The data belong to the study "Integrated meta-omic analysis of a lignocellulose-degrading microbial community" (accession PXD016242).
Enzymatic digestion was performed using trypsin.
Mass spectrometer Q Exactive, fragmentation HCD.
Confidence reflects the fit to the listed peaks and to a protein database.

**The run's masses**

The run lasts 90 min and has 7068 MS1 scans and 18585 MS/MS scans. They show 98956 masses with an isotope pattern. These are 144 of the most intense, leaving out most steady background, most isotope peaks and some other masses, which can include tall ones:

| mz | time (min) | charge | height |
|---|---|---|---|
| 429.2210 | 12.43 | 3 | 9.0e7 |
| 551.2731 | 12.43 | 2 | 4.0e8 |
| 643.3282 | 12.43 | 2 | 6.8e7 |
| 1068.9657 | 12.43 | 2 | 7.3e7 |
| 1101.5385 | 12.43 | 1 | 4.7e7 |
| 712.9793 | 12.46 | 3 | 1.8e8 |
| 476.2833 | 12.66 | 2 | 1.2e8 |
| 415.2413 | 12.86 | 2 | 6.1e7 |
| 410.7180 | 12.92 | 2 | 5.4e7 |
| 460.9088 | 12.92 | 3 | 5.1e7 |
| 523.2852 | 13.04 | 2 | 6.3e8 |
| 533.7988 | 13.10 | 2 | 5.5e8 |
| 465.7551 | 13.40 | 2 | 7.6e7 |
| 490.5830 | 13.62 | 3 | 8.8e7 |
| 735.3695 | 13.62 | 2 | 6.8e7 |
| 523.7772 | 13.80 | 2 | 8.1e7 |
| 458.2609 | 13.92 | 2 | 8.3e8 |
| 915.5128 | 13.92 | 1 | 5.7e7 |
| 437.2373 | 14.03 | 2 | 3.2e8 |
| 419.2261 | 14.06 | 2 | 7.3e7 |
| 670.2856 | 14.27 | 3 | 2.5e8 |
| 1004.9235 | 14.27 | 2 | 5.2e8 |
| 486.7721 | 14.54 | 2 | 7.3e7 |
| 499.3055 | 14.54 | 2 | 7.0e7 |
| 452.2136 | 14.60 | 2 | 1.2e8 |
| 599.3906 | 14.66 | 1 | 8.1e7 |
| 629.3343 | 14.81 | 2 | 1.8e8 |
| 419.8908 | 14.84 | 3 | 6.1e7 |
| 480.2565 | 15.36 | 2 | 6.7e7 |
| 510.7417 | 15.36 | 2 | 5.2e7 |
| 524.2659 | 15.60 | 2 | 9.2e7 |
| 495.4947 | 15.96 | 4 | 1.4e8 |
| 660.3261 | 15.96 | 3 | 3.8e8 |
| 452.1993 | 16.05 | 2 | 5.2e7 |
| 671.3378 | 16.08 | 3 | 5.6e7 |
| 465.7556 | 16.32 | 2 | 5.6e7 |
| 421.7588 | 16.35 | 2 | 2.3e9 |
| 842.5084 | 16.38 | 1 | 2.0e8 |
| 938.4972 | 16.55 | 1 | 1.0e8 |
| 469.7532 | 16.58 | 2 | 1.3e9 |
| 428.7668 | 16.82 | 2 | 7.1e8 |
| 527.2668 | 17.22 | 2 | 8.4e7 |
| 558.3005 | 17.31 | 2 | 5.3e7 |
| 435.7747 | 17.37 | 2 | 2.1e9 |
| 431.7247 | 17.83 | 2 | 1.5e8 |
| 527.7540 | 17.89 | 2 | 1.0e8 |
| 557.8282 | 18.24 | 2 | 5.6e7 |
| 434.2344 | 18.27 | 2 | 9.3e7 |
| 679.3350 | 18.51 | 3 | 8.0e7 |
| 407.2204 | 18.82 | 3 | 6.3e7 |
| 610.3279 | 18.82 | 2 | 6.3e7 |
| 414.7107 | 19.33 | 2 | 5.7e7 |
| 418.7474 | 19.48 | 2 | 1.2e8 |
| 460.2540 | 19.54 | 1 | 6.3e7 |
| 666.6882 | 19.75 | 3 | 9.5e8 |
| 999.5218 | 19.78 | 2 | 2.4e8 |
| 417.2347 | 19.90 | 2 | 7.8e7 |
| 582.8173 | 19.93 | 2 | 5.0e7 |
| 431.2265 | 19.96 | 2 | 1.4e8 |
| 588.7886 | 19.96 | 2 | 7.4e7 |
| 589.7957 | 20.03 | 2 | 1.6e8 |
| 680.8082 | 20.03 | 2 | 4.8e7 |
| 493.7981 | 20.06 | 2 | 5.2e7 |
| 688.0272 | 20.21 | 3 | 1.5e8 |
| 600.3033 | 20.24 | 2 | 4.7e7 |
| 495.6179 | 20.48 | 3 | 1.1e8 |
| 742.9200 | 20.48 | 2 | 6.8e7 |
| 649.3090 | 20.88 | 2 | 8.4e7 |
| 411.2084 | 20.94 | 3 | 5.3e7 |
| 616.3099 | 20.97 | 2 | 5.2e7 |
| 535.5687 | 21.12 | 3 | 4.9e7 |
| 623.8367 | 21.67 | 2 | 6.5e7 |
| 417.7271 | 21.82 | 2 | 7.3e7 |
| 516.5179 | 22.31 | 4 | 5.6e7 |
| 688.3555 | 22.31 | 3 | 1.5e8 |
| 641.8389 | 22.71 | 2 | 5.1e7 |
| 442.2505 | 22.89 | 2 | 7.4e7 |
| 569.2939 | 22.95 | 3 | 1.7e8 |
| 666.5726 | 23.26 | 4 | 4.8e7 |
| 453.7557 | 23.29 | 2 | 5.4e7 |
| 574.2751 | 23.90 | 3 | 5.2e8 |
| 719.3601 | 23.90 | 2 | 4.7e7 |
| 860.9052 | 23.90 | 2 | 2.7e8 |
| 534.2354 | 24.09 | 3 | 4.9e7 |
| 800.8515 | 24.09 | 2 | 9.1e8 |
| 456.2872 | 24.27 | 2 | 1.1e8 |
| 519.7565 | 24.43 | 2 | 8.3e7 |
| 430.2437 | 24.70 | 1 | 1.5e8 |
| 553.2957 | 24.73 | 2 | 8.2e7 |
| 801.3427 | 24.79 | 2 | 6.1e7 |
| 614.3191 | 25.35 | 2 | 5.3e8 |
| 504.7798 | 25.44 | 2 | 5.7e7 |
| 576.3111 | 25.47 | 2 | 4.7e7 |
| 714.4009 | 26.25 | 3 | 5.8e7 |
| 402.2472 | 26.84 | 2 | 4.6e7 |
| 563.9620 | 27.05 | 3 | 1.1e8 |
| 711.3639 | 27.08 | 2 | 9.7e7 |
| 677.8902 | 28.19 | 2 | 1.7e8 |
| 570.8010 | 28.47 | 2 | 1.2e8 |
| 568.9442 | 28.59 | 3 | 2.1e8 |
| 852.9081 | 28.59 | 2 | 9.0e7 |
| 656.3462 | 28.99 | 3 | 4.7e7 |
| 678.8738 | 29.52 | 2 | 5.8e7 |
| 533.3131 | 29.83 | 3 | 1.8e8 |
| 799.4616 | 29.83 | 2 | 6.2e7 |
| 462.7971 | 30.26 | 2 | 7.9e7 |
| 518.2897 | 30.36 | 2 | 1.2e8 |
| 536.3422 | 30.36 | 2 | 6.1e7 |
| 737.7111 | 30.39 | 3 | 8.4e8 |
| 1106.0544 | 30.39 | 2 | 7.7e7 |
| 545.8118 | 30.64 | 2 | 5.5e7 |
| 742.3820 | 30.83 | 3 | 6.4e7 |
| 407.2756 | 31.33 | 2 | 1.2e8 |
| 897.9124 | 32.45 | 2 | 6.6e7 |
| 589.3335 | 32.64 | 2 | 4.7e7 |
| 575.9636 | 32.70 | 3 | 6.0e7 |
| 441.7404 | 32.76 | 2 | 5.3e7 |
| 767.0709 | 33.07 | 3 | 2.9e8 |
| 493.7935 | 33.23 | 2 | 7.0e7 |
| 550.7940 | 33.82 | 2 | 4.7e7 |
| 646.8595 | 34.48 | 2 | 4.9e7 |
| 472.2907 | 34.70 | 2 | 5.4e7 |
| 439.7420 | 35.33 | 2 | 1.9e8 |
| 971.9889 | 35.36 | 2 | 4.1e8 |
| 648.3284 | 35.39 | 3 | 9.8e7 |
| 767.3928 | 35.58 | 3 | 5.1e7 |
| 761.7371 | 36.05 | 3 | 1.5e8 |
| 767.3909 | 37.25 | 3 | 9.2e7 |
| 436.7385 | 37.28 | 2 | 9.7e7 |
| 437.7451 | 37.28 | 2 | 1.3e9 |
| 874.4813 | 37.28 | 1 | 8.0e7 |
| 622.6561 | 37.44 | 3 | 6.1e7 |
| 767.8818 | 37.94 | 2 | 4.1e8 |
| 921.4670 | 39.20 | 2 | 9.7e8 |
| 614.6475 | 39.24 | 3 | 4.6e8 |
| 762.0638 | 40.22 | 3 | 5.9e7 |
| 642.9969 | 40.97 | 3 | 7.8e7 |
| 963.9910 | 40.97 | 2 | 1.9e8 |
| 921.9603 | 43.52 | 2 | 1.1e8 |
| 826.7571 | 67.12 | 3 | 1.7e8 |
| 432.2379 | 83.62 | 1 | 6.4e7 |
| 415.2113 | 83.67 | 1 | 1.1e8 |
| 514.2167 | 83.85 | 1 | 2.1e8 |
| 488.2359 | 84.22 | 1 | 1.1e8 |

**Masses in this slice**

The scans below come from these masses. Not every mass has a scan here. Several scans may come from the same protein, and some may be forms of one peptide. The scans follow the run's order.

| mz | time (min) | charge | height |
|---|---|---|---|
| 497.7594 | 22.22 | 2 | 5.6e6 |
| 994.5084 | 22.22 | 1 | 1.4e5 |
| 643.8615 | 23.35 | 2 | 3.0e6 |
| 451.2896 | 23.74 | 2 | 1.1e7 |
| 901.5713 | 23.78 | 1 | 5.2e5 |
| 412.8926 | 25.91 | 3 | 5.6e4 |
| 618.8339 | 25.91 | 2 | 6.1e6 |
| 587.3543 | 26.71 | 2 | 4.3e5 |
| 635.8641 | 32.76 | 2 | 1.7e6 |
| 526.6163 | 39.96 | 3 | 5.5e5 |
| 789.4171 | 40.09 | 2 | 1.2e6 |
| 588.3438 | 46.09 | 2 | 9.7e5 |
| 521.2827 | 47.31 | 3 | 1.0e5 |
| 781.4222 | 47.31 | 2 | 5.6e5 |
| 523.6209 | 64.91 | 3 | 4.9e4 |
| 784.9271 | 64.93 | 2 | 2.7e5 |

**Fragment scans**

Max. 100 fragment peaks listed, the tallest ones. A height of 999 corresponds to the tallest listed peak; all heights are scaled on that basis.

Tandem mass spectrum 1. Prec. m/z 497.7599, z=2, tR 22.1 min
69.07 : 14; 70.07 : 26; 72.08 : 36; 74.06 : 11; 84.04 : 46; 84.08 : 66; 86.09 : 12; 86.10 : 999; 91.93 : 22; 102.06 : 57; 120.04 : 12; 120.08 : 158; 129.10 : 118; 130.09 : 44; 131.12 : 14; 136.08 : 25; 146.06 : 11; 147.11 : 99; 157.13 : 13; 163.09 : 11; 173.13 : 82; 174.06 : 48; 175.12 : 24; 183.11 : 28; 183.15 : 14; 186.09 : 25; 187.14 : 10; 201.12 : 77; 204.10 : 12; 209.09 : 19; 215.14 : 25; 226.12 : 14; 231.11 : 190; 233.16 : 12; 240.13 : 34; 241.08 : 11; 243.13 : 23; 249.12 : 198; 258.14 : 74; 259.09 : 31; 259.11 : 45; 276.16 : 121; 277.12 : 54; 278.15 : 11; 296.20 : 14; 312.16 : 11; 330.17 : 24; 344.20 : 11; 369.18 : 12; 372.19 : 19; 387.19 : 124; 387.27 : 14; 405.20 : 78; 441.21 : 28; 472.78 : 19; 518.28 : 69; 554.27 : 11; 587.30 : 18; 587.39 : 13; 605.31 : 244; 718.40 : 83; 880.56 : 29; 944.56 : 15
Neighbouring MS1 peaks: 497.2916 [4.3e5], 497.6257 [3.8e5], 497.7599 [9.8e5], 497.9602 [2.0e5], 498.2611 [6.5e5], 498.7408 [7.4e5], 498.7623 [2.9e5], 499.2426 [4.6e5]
Possible identities:
  EFLSIEEK, 0.99
What each peak is: imm(E-H2O) (84.04), imm(K-NH3) (84.08), imm(L/I) (86.10), a1+ (102.06), imm(F) (120.08), y1-H2O+ (129.10), y1-NH3+ (130.09), y1+ (147.11), int. LS-CO (173.13), int. LS-H2O (183.11), int. LS (201.12), int. IE-CO (215.14), int. EE-H2O (241.08), int. IE (243.13), a2+ (249.12), y2-H2O+ (258.14), int. EE (259.09), b2-H2O+ (259.11), y2+ (276.16), b2+ (277.12), int. SIE-H2O (312.16), int. SIE (330.17), b3-H2O+ (372.19), y3-H2O+ (387.19), y3+ (405.20), y4+ (518.28), y5-H2O+ (587.30), y5+ (605.31), y6+ (718.40)

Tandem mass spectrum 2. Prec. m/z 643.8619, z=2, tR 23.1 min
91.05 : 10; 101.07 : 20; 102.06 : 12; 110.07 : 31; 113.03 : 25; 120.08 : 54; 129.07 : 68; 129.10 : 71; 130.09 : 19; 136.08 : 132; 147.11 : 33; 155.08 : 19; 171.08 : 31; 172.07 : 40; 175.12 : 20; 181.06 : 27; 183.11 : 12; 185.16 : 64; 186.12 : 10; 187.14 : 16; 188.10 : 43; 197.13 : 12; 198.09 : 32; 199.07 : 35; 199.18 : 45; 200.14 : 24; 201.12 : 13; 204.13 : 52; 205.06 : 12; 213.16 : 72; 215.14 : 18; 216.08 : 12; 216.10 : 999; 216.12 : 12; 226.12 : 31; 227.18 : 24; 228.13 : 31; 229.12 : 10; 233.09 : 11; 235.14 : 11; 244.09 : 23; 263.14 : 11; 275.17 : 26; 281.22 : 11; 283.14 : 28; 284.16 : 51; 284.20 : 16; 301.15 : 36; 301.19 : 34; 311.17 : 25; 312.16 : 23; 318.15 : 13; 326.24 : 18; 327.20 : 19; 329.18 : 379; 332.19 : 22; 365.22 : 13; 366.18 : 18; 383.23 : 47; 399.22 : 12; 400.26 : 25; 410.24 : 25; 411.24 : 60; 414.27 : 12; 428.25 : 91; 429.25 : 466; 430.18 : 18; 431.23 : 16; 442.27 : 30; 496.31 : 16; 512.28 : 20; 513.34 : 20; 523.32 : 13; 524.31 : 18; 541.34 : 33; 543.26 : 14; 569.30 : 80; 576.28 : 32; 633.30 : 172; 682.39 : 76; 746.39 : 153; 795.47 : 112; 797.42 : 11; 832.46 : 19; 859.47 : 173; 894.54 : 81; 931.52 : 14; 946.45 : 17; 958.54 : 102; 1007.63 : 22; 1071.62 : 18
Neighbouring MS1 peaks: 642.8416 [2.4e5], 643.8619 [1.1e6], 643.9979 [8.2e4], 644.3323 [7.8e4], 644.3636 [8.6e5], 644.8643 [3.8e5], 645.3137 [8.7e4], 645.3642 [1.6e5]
Possible identities:
  TNIVLIGM[+15.9949]PGAGK, 0.99
What each peak is: int. GA-CO (101.07), int. GA (129.07), y1-H2O+ (129.10), y1-NH3+ (130.09), y1+ (147.11), int. PG (155.08), int. IV-CO (185.16), y2-H2O+ (186.12), a2+ (188.10), b2-H2O+ (198.09), b2-NH3+ (199.07), int. LI-CO (199.18), int. NI-CO (200.14), y2+ (204.13), int. GM[+15.9949] (205.06), int. IV (213.16), b2+ (216.10), int. PGA (226.12), int. LI (227.18), int. NI (228.13), y3+ (275.17), int. PGAG (283.14), int. LIG (284.20), a3+ (301.19), b3-H2O+ (311.17), b3-NH3+ (312.16), int. IGM[+15.9949] (318.15), int. IVL (326.24), int. NIV (327.20), b3+ (329.18), y4+ (332.19), a4+ (400.26), b4-H2O+ (410.24), b4+ (428.25), y5+ (429.25), int. LIGM[+15.9949] (431.23), y6-CH4SO+ (512.28), a5+ (513.34), b5-H2O+ (523.32), b5-NH3+ (524.31), b5+ (541.34), y7-CH4SO+ (569.30), y6+ (576.28), y7+ (633.30), y8-CH4SO+ (682.39), y8+ (746.39), y9-CH4SO+ (795.47), y9+ (859.47), y10-CH4SO+ (894.54), y10+ (958.54), y11-CH4SO+ (1007.63), y11+ (1071.62)

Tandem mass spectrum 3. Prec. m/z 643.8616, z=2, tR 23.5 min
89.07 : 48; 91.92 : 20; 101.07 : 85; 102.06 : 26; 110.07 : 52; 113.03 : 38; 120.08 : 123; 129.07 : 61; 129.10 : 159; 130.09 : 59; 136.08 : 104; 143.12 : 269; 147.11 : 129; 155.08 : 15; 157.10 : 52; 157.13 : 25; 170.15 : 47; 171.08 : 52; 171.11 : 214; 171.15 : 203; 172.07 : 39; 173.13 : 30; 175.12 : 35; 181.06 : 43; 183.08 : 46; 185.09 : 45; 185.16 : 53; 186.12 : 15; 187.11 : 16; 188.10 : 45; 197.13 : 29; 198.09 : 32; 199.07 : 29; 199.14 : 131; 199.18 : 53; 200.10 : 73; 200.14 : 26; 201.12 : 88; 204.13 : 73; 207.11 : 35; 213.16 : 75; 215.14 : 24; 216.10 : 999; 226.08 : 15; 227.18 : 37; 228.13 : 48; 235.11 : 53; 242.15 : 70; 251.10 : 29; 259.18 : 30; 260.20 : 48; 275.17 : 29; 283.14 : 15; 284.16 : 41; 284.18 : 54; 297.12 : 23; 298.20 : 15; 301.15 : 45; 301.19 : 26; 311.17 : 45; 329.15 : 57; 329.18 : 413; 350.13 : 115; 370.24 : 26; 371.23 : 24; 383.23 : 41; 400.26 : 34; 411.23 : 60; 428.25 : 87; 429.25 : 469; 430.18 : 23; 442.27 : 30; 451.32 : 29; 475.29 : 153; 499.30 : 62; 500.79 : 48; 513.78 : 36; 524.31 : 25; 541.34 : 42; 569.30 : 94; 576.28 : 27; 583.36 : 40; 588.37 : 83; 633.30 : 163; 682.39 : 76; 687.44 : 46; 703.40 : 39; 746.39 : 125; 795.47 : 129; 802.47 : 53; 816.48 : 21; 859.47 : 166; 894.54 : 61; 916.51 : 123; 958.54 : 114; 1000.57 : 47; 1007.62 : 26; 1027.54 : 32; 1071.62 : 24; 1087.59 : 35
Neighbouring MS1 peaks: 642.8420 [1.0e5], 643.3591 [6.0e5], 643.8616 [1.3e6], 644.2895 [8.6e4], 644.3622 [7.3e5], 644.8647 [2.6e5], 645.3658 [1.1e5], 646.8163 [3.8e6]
The same precursor as scan 2 and at about the same time. Shared peaks include that scan's y3+, y5+, y6+, y7+, y8+, y9+, y10+ and y11+.
Possible identities:
  TNIVLIGM[+15.9949]PGAGK, 0.99
What each peak is: int. GA-CO (101.07), int. GA (129.07), y1-H2O+ (129.10), y1-NH3+ (130.09), int. IG-CO (143.12), y1+ (147.11), int. PG (155.08), int. IG (171.11), int. IV-CO (185.16), y2-H2O+ (186.12), y2-NH3+ (187.11), a2+ (188.10), b2-H2O+ (198.09), b2-NH3+ (199.07), int. LI-CO (199.18), int. NI-CO (200.14), y2+ (204.13), int. IV (213.16), b2+ (216.10), int. LI (227.18), int. NI (228.13), y3+ (275.17), int. PGAG (283.14), a3+ (301.19), b3-H2O+ (311.17), b3+ (329.18), a4+ (400.26), b4+ (428.25), y5+ (429.25), b5-NH3+ (524.31), b5+ (541.34), y7-CH4SO+ (569.30), y6+ (576.28), y7+ (633.30), y8-CH4SO+ (682.39), y8+ (746.39), y9-CH4SO+ (795.47), y9+ (859.47), y10-CH4SO+ (894.54), y10+ (958.54), y11+ (1071.62)

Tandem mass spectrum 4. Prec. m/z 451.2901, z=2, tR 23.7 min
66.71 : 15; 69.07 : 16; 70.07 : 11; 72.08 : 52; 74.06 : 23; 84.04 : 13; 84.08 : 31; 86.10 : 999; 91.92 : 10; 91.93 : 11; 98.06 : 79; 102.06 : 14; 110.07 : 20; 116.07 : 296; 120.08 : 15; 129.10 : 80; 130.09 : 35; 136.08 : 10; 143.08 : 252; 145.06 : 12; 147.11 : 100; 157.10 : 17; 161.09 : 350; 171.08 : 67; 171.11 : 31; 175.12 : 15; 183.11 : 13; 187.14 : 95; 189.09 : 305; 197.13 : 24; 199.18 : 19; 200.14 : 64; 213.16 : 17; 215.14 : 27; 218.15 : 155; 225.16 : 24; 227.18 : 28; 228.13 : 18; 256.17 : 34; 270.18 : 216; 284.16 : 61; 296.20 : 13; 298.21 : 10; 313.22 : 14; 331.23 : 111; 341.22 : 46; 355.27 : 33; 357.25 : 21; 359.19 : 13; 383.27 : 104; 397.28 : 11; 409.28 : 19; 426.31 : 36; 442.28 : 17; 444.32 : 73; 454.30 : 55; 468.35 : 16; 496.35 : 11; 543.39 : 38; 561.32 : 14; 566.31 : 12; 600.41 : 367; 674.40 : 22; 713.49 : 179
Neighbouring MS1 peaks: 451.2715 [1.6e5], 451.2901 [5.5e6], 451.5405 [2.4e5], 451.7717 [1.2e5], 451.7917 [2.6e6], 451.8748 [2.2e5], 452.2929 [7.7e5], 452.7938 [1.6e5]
Possible identities:
  STIGVLLAK, 0.99
What each peak is: imm(V) (72.08), imm(T) (74.06), imm(K-NH3) (84.08), imm(L/I) (86.10), y1-H2O+ (129.10), y1-NH3+ (130.09), y1+ (147.11), int. GV (157.10), a2+ (161.09), b2-H2O+ (171.08), int. IG (171.11), int. TI-CO (187.14), b2+ (189.09), int. TI-H2O (197.13), int. LL-CO (199.18), y2-H2O+ (200.14), int. VL (213.16), int. TI (215.14), y2+ (218.15), int. LL (227.18), int. IGV (270.18), b3-H2O+ (284.16), int. LLA (298.21), y3-H2O+ (313.22), y3+ (331.23), y7++ (357.25), b4+ (359.19), int. IGVL (383.27), int. VLLA (397.28), y4-H2O+ (426.31), prec-H2O++ (442.28), y4+ (444.32), y5+ (543.39), y6+ (600.41), y7+ (713.49)

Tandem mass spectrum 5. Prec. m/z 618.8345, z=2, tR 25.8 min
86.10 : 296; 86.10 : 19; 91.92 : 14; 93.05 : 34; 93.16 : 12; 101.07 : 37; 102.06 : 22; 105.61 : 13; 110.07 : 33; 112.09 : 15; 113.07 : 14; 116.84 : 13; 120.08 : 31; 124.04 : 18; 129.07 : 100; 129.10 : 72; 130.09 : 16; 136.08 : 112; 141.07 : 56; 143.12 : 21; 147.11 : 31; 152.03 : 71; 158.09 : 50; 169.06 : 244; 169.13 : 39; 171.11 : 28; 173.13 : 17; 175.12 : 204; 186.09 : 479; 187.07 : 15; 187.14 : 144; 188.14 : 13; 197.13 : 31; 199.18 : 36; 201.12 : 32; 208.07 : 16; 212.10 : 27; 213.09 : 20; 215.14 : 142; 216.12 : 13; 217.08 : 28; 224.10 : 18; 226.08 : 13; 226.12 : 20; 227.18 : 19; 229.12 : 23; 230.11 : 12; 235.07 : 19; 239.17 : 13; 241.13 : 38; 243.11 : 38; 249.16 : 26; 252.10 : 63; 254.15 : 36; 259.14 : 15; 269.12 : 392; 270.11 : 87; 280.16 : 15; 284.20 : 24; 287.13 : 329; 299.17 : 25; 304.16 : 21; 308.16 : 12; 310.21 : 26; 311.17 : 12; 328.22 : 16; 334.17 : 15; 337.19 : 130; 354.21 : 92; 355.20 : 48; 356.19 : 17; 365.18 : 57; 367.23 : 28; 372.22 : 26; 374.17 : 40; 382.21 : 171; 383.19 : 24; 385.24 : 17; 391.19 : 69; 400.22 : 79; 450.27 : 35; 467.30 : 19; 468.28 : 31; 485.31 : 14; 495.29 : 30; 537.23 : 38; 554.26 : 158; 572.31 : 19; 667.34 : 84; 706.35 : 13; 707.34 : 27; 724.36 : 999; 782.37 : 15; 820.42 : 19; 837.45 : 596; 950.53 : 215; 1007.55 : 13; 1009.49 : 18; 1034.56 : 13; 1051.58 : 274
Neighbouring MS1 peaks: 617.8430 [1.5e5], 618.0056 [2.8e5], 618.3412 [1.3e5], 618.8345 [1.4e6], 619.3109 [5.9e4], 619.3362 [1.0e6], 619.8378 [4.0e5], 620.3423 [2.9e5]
Possible identities:
  GQTLIGLYSER, 0.99
What each peak is: imm(L/I) (86.10), imm(Q) (101.07), imm(E) (102.06), imm(R-NH3) (112.09), imm(Y) (136.08), int. IG-CO (143.12), a2+ (158.09), b2-NH3+ (169.06), int. IG (171.11), y1+ (175.12), b2+ (186.09), int. TL-CO (187.14), int. TL-H2O (197.13), int. LI-CO (199.18), int. QT-H2O (212.10), int. TL (215.14), int. SE (217.08), int. LI (227.18), int. QT (230.11), a3+ (259.14), b3-H2O+ (269.12), b3-NH3+ (270.11), int. LIG (284.20), b3+ (287.13), y2+ (304.16), int. TLI-H2O (310.21), int. TLI (328.22), y5++ (334.17), a4+ (372.22), y3-NH3+ (374.17), b4-H2O+ (382.21), b4-NH3+ (383.19), int. TLIG (385.24), y3+ (391.19), b4+ (400.22), b5-H2O+ (495.29), y4-NH3+ (537.23), y4+ (554.26), y5+ (667.34), y6-H2O+ (706.35), y6-NH3+ (707.34), y6+ (724.36), y7-NH3+ (820.42), y7+ (837.45), y8+ (950.53), y9+ (1051.58)

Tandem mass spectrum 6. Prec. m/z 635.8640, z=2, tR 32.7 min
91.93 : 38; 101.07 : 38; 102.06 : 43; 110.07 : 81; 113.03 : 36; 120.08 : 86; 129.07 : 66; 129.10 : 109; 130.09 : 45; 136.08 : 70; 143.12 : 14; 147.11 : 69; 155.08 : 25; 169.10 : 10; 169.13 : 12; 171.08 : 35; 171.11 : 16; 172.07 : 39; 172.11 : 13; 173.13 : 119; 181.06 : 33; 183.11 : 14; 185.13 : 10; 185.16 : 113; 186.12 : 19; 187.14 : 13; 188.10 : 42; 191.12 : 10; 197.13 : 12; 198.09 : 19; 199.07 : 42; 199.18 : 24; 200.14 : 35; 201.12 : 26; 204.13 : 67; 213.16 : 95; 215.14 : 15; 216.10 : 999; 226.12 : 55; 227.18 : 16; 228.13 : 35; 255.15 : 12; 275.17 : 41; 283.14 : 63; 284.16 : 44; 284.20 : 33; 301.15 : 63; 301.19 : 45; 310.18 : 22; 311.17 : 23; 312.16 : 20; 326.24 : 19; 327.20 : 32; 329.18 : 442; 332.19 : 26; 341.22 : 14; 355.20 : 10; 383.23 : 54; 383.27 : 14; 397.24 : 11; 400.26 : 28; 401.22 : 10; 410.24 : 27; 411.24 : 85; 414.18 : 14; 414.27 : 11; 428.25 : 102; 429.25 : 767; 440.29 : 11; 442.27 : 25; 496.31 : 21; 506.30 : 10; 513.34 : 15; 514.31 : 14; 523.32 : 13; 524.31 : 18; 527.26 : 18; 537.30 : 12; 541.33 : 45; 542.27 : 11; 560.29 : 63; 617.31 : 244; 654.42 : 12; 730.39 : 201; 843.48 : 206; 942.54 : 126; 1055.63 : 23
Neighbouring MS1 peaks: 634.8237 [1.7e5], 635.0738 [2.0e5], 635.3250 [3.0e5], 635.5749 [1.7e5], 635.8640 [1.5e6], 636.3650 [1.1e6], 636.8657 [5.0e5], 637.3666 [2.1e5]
Compared with scan 3, this peptide measures about 16.00 Da lighter. The peaks in common include that scan's b2+, b3+, b4+, b5+, y1+, y2+, y3+ and y5+. Shifted by that mass: scan 3's y6+ to 560.29, y7+ to 617.31, y8+ to 730.39, y9+ to 843.48, y10+ to 942.54.
Possible identities:
  TNIVLIGMPGAGK, 0.99
What each peak is: int. GA-CO (101.07), int. GA (129.07), y1-H2O+ (129.10), y1-NH3+ (130.09), int. IG-CO (143.12), y1+ (147.11), int. PG (155.08), int. IG (171.11), int. IV-CO (185.16), y2-H2O+ (186.12), a2+ (188.10), b2-H2O+ (198.09), b2-NH3+ (199.07), int. LI-CO (199.18), int. NI-CO (200.14), y2+ (204.13), int. IV (213.16), b2+ (216.10), int. PGA (226.12), int. LI (227.18), int. NI (228.13), y3+ (275.17), int. PGAG (283.14), int. LIG (284.20), a3+ (301.19), b3-H2O+ (311.17), b3-NH3+ (312.16), int. IVL (326.24), int. NIV (327.20), b3+ (329.18), y4+ (332.19), int. VLIG (383.27), a4+ (400.26), b4-H2O+ (410.24), b4+ (428.25), y5+ (429.25), int. NIVL (440.29), a5+ (513.34), b5-H2O+ (523.32), b5-NH3+ (524.31), b5+ (541.33), y6+ (560.29), y7+ (617.31), b6+ (654.42), y8+ (730.39), y9+ (843.48), y10+ (942.54), y11+ (1055.63)

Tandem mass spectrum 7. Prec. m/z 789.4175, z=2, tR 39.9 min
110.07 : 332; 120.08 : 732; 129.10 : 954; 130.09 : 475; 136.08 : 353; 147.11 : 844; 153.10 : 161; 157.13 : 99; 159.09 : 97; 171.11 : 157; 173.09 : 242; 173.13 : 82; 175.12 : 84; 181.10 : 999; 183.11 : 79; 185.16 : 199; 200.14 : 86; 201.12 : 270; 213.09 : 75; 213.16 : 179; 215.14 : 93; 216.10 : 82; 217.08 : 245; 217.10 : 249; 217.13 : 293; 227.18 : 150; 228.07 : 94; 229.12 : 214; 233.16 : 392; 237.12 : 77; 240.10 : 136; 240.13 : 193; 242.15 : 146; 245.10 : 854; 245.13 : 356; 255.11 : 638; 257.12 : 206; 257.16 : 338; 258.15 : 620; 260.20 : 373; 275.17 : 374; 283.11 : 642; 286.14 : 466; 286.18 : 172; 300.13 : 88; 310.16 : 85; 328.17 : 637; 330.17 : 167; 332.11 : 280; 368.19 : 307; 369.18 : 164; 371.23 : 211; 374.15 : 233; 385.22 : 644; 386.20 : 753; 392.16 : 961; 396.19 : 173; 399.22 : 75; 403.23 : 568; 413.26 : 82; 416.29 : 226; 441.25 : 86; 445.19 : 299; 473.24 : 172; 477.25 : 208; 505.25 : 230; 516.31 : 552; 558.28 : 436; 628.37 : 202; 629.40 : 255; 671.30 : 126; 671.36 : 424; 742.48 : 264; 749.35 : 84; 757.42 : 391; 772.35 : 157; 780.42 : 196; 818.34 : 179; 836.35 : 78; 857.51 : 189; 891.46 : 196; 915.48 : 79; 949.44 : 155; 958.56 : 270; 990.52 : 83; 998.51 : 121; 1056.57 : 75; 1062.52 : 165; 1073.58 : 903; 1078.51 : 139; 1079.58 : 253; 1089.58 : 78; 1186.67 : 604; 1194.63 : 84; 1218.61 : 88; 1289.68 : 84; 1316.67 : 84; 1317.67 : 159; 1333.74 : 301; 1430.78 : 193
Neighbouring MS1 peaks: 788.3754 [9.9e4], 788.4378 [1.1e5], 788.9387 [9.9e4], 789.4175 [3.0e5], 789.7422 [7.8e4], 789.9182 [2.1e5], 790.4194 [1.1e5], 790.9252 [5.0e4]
Possible identities:
  M[+15.9949]PFIDTDLLIQQK, 0.99
What each peak is: imm(F) (120.08), y1-H2O+ (129.10), y1-NH3+ (130.09), y1+ (147.11), b2-CH4SO+ (181.10), a2+ (217.10), b2+ (245.10), y2-H2O+ (257.16), y2-NH3+ (258.15), y2+ (275.17), b3-CH4SO+ (328.17), int. IDT (330.17), int. DTD (332.11), b3-H2O+ (374.15), y3-H2O+ (385.22), y3-NH3+ (386.20), b3+ (392.16), y3+ (403.23), b4-CH4SO+ (441.25), int. IDTD (445.19), int. PFID (473.24), a4+ (477.25), b4+ (505.25), y4+ (516.31), y5+ (629.40), y6+ (742.48), prec-CH4SO++ (757.42), b7-CH4SO+ (772.35), prec-H2O++ (780.42), b7-H2O+ (818.34), b7+ (836.35), y7+ (857.51), b8+ (949.44), y8+ (958.56), b9+ (1062.52), y9+ (1073.58), y10+ (1186.67), y11+ (1333.74), y12+ (1430.78)

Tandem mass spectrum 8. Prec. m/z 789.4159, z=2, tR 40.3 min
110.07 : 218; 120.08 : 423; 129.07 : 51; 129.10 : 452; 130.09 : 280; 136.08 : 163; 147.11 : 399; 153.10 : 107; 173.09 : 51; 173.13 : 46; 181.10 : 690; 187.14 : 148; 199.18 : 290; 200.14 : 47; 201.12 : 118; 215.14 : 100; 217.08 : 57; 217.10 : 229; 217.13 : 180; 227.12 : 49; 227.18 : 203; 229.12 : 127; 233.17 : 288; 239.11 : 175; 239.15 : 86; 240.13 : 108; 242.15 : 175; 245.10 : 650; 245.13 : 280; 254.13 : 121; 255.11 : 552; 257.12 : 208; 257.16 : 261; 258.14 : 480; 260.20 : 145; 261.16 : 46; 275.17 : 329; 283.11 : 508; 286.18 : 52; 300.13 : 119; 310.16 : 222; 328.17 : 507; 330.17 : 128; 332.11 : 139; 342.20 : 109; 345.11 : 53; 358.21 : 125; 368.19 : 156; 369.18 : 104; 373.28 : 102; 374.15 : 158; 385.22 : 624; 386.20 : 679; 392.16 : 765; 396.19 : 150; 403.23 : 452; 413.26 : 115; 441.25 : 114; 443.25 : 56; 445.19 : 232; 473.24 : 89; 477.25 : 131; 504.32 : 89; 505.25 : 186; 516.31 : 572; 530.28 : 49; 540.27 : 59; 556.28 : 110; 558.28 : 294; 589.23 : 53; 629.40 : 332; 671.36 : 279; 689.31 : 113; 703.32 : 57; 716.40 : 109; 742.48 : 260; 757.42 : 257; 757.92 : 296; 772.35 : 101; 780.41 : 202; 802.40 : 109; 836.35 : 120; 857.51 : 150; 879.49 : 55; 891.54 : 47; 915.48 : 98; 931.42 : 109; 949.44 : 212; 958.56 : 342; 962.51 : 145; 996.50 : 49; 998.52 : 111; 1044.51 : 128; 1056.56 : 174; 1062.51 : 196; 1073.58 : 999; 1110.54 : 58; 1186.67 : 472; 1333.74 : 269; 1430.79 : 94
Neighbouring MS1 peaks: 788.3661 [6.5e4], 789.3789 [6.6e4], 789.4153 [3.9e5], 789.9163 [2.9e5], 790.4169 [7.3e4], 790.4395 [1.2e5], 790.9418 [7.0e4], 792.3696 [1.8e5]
Same precursor as scan 7 and at about the same time. The peaks in common include that scan's y5+, y6+, y7+, y8+, y9+, y10+, y11+ and y12+.
Possible identities:
  M[+15.9949]PFIDTDLLIQQK, 0.99
What each peak is: imm(F) (120.08), y1-H2O+ (129.10), y1-NH3+ (130.09), y1+ (147.11), b2-CH4SO+ (181.10), int. LL-CO (199.18), int. ID-CO (201.12), int. DT (217.08), a2+ (217.10), int. PF-CO (217.13), int. LL (227.18), int. ID (229.12), int. FI-CO (233.17), int. IQ (242.15), b2+ (245.10), int. PF (245.13), int. QQ (257.12), y2-H2O+ (257.16), y2-NH3+ (258.14), int. FI (261.16), y2+ (275.17), b3-CH4SO+ (328.17), int. IDT (330.17), int. DTD (332.11), int. DLL (342.20), int. PFI (358.21), b3-H2O+ (374.15), y3-H2O+ (385.22), y3-NH3+ (386.20), b3+ (392.16), y3+ (403.23), b4-CH4SO+ (441.25), int. TDLL (443.25), int. IDTD (445.19), int. PFID (473.24), a4+ (477.25), b4+ (505.25), y4+ (516.31), b5-CH4SO+ (556.28), y5+ (629.40), int. PFIDTD (689.31), b6-H2O+ (703.32), y6+ (742.48), prec-CH4SO++ (757.42), prec-CH4SO++ iso1 (757.92), b7-CH4SO+ (772.35), prec-H2O++ (780.41), b7+ (836.35), y7+ (857.51), b8-H2O+ (931.42), b8+ (949.44), y8+ (958.56), b9-CH4SO+ (998.52), b9-H2O+ (1044.51), y9-NH3+ (1056.56), b9+ (1062.51), y9+ (1073.58), y10+ (1186.67), y11+ (1333.74), y12+ (1430.79)

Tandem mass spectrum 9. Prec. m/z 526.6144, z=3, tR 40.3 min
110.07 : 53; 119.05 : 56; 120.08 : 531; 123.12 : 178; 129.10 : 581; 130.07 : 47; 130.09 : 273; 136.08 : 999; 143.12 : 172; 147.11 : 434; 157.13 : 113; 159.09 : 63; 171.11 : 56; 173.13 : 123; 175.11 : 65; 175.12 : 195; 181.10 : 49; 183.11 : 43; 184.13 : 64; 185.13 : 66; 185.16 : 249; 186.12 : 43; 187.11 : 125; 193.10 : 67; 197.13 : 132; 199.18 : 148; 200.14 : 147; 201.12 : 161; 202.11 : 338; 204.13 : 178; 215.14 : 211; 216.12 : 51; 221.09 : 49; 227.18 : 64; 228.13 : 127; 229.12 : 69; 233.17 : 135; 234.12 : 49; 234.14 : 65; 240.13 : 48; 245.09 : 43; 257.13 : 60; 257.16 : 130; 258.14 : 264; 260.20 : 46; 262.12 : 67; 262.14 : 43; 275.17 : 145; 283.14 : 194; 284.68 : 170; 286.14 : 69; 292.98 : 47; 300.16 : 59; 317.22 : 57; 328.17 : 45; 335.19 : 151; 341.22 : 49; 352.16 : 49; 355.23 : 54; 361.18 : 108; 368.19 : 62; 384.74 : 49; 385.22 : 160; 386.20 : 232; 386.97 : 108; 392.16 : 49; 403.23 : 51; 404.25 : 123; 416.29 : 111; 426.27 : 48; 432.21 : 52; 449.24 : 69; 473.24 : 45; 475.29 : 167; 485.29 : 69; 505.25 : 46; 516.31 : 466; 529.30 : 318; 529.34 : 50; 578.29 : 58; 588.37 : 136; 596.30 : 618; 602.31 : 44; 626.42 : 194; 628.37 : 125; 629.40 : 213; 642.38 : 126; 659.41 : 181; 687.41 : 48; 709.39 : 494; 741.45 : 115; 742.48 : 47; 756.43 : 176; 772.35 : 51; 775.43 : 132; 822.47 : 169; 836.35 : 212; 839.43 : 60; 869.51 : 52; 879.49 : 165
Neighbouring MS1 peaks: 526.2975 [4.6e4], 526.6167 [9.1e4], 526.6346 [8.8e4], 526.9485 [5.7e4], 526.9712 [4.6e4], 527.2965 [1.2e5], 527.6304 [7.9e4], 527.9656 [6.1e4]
The same neutral mass as scan 7, at another charge and at about the same time. The peaks in common include scan 7's b4+, b7+, y1+, y2+, y3+, y4+, y5+ and y6+.
Possible identities:
  M[+15.9949]PFIDTDLLIQQK, 0.99
What each peak is: imm(F) (120.08), y1-H2O+ (129.10), y1-NH3+ (130.09), y1+ (147.11), b2-CH4SO+ (181.10), b2+ (245.09), y2-H2O+ (257.16), y2-NH3+ (258.14), y2+ (275.17), b3-CH4SO+ (328.17), int. LIQ (355.23), y3-H2O+ (385.22), y3-NH3+ (386.20), b3+ (392.16), y3+ (403.23), int. PFID (473.24), b4+ (505.25), y4+ (516.31), y5+ (629.40), y6+ (742.48), b7-CH4SO+ (772.35), b7+ (836.35)

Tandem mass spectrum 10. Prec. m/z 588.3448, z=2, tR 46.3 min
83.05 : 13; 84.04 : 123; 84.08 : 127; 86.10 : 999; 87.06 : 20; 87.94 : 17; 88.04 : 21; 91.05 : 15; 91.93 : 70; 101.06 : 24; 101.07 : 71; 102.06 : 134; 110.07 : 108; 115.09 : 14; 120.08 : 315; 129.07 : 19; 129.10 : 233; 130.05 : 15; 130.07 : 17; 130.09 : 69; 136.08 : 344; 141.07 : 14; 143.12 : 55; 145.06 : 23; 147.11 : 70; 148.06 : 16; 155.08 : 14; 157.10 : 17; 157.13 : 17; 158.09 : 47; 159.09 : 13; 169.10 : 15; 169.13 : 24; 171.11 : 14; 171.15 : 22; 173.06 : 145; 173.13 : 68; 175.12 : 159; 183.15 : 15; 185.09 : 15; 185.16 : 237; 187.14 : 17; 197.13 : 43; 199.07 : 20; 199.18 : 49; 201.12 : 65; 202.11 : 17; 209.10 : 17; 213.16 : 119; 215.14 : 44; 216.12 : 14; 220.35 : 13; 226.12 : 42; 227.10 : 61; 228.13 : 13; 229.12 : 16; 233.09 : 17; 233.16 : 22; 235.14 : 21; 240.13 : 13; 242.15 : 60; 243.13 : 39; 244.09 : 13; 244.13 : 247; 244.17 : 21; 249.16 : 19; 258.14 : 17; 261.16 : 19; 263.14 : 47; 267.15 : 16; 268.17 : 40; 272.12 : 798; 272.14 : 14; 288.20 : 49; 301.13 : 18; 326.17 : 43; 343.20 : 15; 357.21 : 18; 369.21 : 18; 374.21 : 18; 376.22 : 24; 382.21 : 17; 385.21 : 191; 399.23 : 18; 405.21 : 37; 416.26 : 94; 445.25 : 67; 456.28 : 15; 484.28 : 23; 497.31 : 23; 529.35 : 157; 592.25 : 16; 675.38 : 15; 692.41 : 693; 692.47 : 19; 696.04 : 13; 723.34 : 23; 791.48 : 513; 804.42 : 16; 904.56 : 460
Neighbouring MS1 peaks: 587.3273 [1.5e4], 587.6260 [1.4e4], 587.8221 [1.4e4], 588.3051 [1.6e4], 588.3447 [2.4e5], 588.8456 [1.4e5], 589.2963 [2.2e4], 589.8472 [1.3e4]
Possible identities:
  DGVLVYLQLR, 0.99
What each peak is: imm(Q-NH3) (84.04), imm(L/I) (86.10), a1+ (88.04), imm(Q) (101.07), int. GV-CO (129.10), imm(Y) (136.08), a2+ (145.06), int. GV (157.10), y1-NH3+ (158.09), b2+ (173.06), y1+ (175.12), int. VL-CO (185.16), int. VL (213.16), int. VY-CO (235.14), int. LQ (242.15), a3+ (244.13), int. VY (263.14), b3+ (272.12), y2+ (288.20), a4+ (357.21), int. LVY (376.22), b4+ (385.21), y3-NH3+ (399.23), int. YLQ (405.21), y3+ (416.26), a5+ (456.28), b5+ (484.28), y4+ (529.35), y5-NH3+ (675.38), y5+ (692.41), y6+ (791.48), y7+ (904.56)

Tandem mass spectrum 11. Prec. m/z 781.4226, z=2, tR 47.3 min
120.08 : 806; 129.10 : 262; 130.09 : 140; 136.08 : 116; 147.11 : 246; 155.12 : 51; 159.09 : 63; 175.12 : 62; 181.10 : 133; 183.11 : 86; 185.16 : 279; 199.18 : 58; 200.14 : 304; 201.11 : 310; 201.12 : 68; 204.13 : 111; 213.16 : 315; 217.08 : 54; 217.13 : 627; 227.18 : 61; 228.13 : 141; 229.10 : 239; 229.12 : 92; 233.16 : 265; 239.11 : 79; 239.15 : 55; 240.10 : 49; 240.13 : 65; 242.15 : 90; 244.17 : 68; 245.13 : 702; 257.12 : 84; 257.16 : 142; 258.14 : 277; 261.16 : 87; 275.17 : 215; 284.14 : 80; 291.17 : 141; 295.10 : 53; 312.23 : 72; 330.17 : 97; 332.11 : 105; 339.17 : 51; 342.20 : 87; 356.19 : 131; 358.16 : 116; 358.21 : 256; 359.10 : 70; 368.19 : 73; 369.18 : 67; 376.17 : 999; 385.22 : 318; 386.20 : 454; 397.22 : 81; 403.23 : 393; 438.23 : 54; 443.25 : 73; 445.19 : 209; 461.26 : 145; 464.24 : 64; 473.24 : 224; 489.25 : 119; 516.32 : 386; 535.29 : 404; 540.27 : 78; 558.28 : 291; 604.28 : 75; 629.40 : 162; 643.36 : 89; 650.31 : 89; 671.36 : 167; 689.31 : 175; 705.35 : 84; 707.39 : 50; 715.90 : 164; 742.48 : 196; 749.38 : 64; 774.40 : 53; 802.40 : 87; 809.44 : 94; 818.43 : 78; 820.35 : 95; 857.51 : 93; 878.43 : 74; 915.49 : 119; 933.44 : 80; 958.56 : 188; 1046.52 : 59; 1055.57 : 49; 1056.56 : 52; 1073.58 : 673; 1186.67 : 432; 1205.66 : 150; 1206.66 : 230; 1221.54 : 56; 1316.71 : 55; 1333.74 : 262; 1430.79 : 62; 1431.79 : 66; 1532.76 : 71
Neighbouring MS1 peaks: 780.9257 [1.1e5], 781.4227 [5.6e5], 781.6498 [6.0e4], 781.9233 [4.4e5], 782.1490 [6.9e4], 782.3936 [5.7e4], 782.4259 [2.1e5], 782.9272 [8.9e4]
Compared with scan 8, the neutral mass is about 15.99 Da lighter. The peaks in common include scan 8's y5+, y6+, y7+, y8+, y9+, y10+, y11+ and y12+. Moved by the same mass: scan 8's b3+ to 376.17, b4+ to 489.25, b7+ to 820.35, b8+ to 933.44, b9+ to 1046.52.
Possible identities:
  MPFIDTDLLIQQK, 0.99
What each peak is: imm(F) (120.08), y1-H2O+ (129.10), y1-NH3+ (130.09), y1+ (147.11), int. LL-CO (199.18), a2+ (201.11), int. ID-CO (201.12), int. DT (217.08), int. PF-CO (217.13), int. LL (227.18), b2+ (229.10), int. ID (229.12), int. FI-CO (233.16), int. IQ (242.15), int. PF (245.13), int. QQ (257.12), y2-H2O+ (257.16), y2-NH3+ (258.14), int. FI (261.16), y2+ (275.17), int. IDT (330.17), int. DTD (332.11), int. DLL (342.20), b3-H2O+ (358.16), int. PFI (358.21), b3+ (376.17), y3-H2O+ (385.22), y3-NH3+ (386.20), y3+ (403.23), int. TDLL (443.25), int. IDTD (445.19), a4+ (461.26), int. PFID (473.24), b4+ (489.25), y4+ (516.32), b5+ (604.28), y5+ (629.40), int. PFIDTD (689.31), y12-NH3++ (707.39), y12++ (715.90), y6+ (742.48), b7+ (820.35), y7+ (857.51), b8+ (933.44), y8+ (958.56), b9+ (1046.52), y9-H2O+ (1055.57), y9-NH3+ (1056.56), y9+ (1073.58), y10+ (1186.67), y11-NH3+ (1316.71), y11+ (1333.74), y12+ (1430.79), y12+ iso1 (1431.79)

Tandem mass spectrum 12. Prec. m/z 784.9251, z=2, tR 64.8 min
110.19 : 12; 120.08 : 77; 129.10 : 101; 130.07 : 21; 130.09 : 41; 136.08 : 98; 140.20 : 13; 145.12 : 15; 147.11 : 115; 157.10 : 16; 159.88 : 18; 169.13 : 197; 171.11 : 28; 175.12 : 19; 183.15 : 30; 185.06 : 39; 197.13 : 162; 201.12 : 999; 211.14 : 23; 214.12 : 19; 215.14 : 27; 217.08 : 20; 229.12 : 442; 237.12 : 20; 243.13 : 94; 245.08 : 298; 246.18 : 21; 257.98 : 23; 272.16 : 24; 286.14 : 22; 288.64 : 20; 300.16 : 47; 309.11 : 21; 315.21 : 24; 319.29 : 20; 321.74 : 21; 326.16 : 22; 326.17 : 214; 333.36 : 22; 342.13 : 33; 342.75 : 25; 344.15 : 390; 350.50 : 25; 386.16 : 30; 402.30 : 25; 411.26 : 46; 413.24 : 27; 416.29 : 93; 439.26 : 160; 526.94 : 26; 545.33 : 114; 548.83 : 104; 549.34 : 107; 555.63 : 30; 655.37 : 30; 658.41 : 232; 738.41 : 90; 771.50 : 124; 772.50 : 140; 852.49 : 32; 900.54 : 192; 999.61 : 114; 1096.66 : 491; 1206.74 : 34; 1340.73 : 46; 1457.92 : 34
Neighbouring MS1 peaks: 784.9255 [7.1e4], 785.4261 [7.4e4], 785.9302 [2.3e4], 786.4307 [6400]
Possible identities:
  DLDEPVEIIEGLVK, 0.99
What each peak is: y1-H2O+ (129.10), y1-NH3+ (130.09), y1+ (147.11), int. PV-CO (169.13), int. GL (171.11), int. PV (197.13), a2+ (201.12), int. EI-CO (215.14), int. DE-CO (217.08), b2+ (229.12), int. EI (243.13), int. DE (245.08), y2+ (246.18), int. IEG (300.16), int. EPV (326.17), int. DEP (342.13), b3+ (344.15), int. IIEG (413.24), y4+ (416.29), int. PVEI (439.26), y5+ (545.33), y10++ (548.83), y10++ iso1 (549.34), y6+ (658.41), y7+ (771.50), y8+ (900.54), y9+ (999.61), y10+ (1096.66), y12+ (1340.73)

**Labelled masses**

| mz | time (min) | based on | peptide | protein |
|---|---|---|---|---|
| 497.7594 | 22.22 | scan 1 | EFLSIEEK | aroK |
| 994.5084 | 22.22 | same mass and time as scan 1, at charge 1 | EFLSIEEK | aroK |
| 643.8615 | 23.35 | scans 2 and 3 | TNIVLIGM[+15.9949]PGAGK | aroK |
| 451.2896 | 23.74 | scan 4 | STIGVLLAK | aroK |
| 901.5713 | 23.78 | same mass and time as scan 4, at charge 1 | STIGVLLAK | aroK |
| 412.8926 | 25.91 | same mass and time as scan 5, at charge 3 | GQTLIGLYSER | aroK |
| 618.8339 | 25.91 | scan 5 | GQTLIGLYSER | aroK |
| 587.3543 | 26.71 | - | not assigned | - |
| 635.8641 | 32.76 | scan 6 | TNIVLIGMPGAGK | aroK |
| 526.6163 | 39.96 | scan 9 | M[+15.9949]PFIDTDLLIQQK | aroK |
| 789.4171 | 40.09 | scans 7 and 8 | M[+15.9949]PFIDTDLLIQQK | aroK |
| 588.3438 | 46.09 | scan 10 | DGVLVYLQLR | aroK |
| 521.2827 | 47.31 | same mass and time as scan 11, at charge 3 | MPFIDTDLLIQQK | aroK |
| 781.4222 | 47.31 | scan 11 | MPFIDTDLLIQQK | aroK |
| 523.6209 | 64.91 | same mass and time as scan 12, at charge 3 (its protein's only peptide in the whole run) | DLDEPVEIIEGLVK | Energy-converting hydrogenase B subunit L EhbL (A0A842YP62) (rests on one peptide) |
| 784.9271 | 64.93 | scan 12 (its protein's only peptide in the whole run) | DLDEPVEIIEGLVK | Energy-converting hydrogenase B subunit L EhbL (A0A842YP62) (rests on one peptide) |

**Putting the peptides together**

- Scans 1, 2, 3, 4, 5, 6, 7, 8, 9, 10 and 11: 6 peptides of Shikimate kinase (aroK, A3DI60, Acetivibrio thermocellus). These scans cover residues 4-25, 29-41, 57-64, 95-104 and 125-135 of its 169 residues.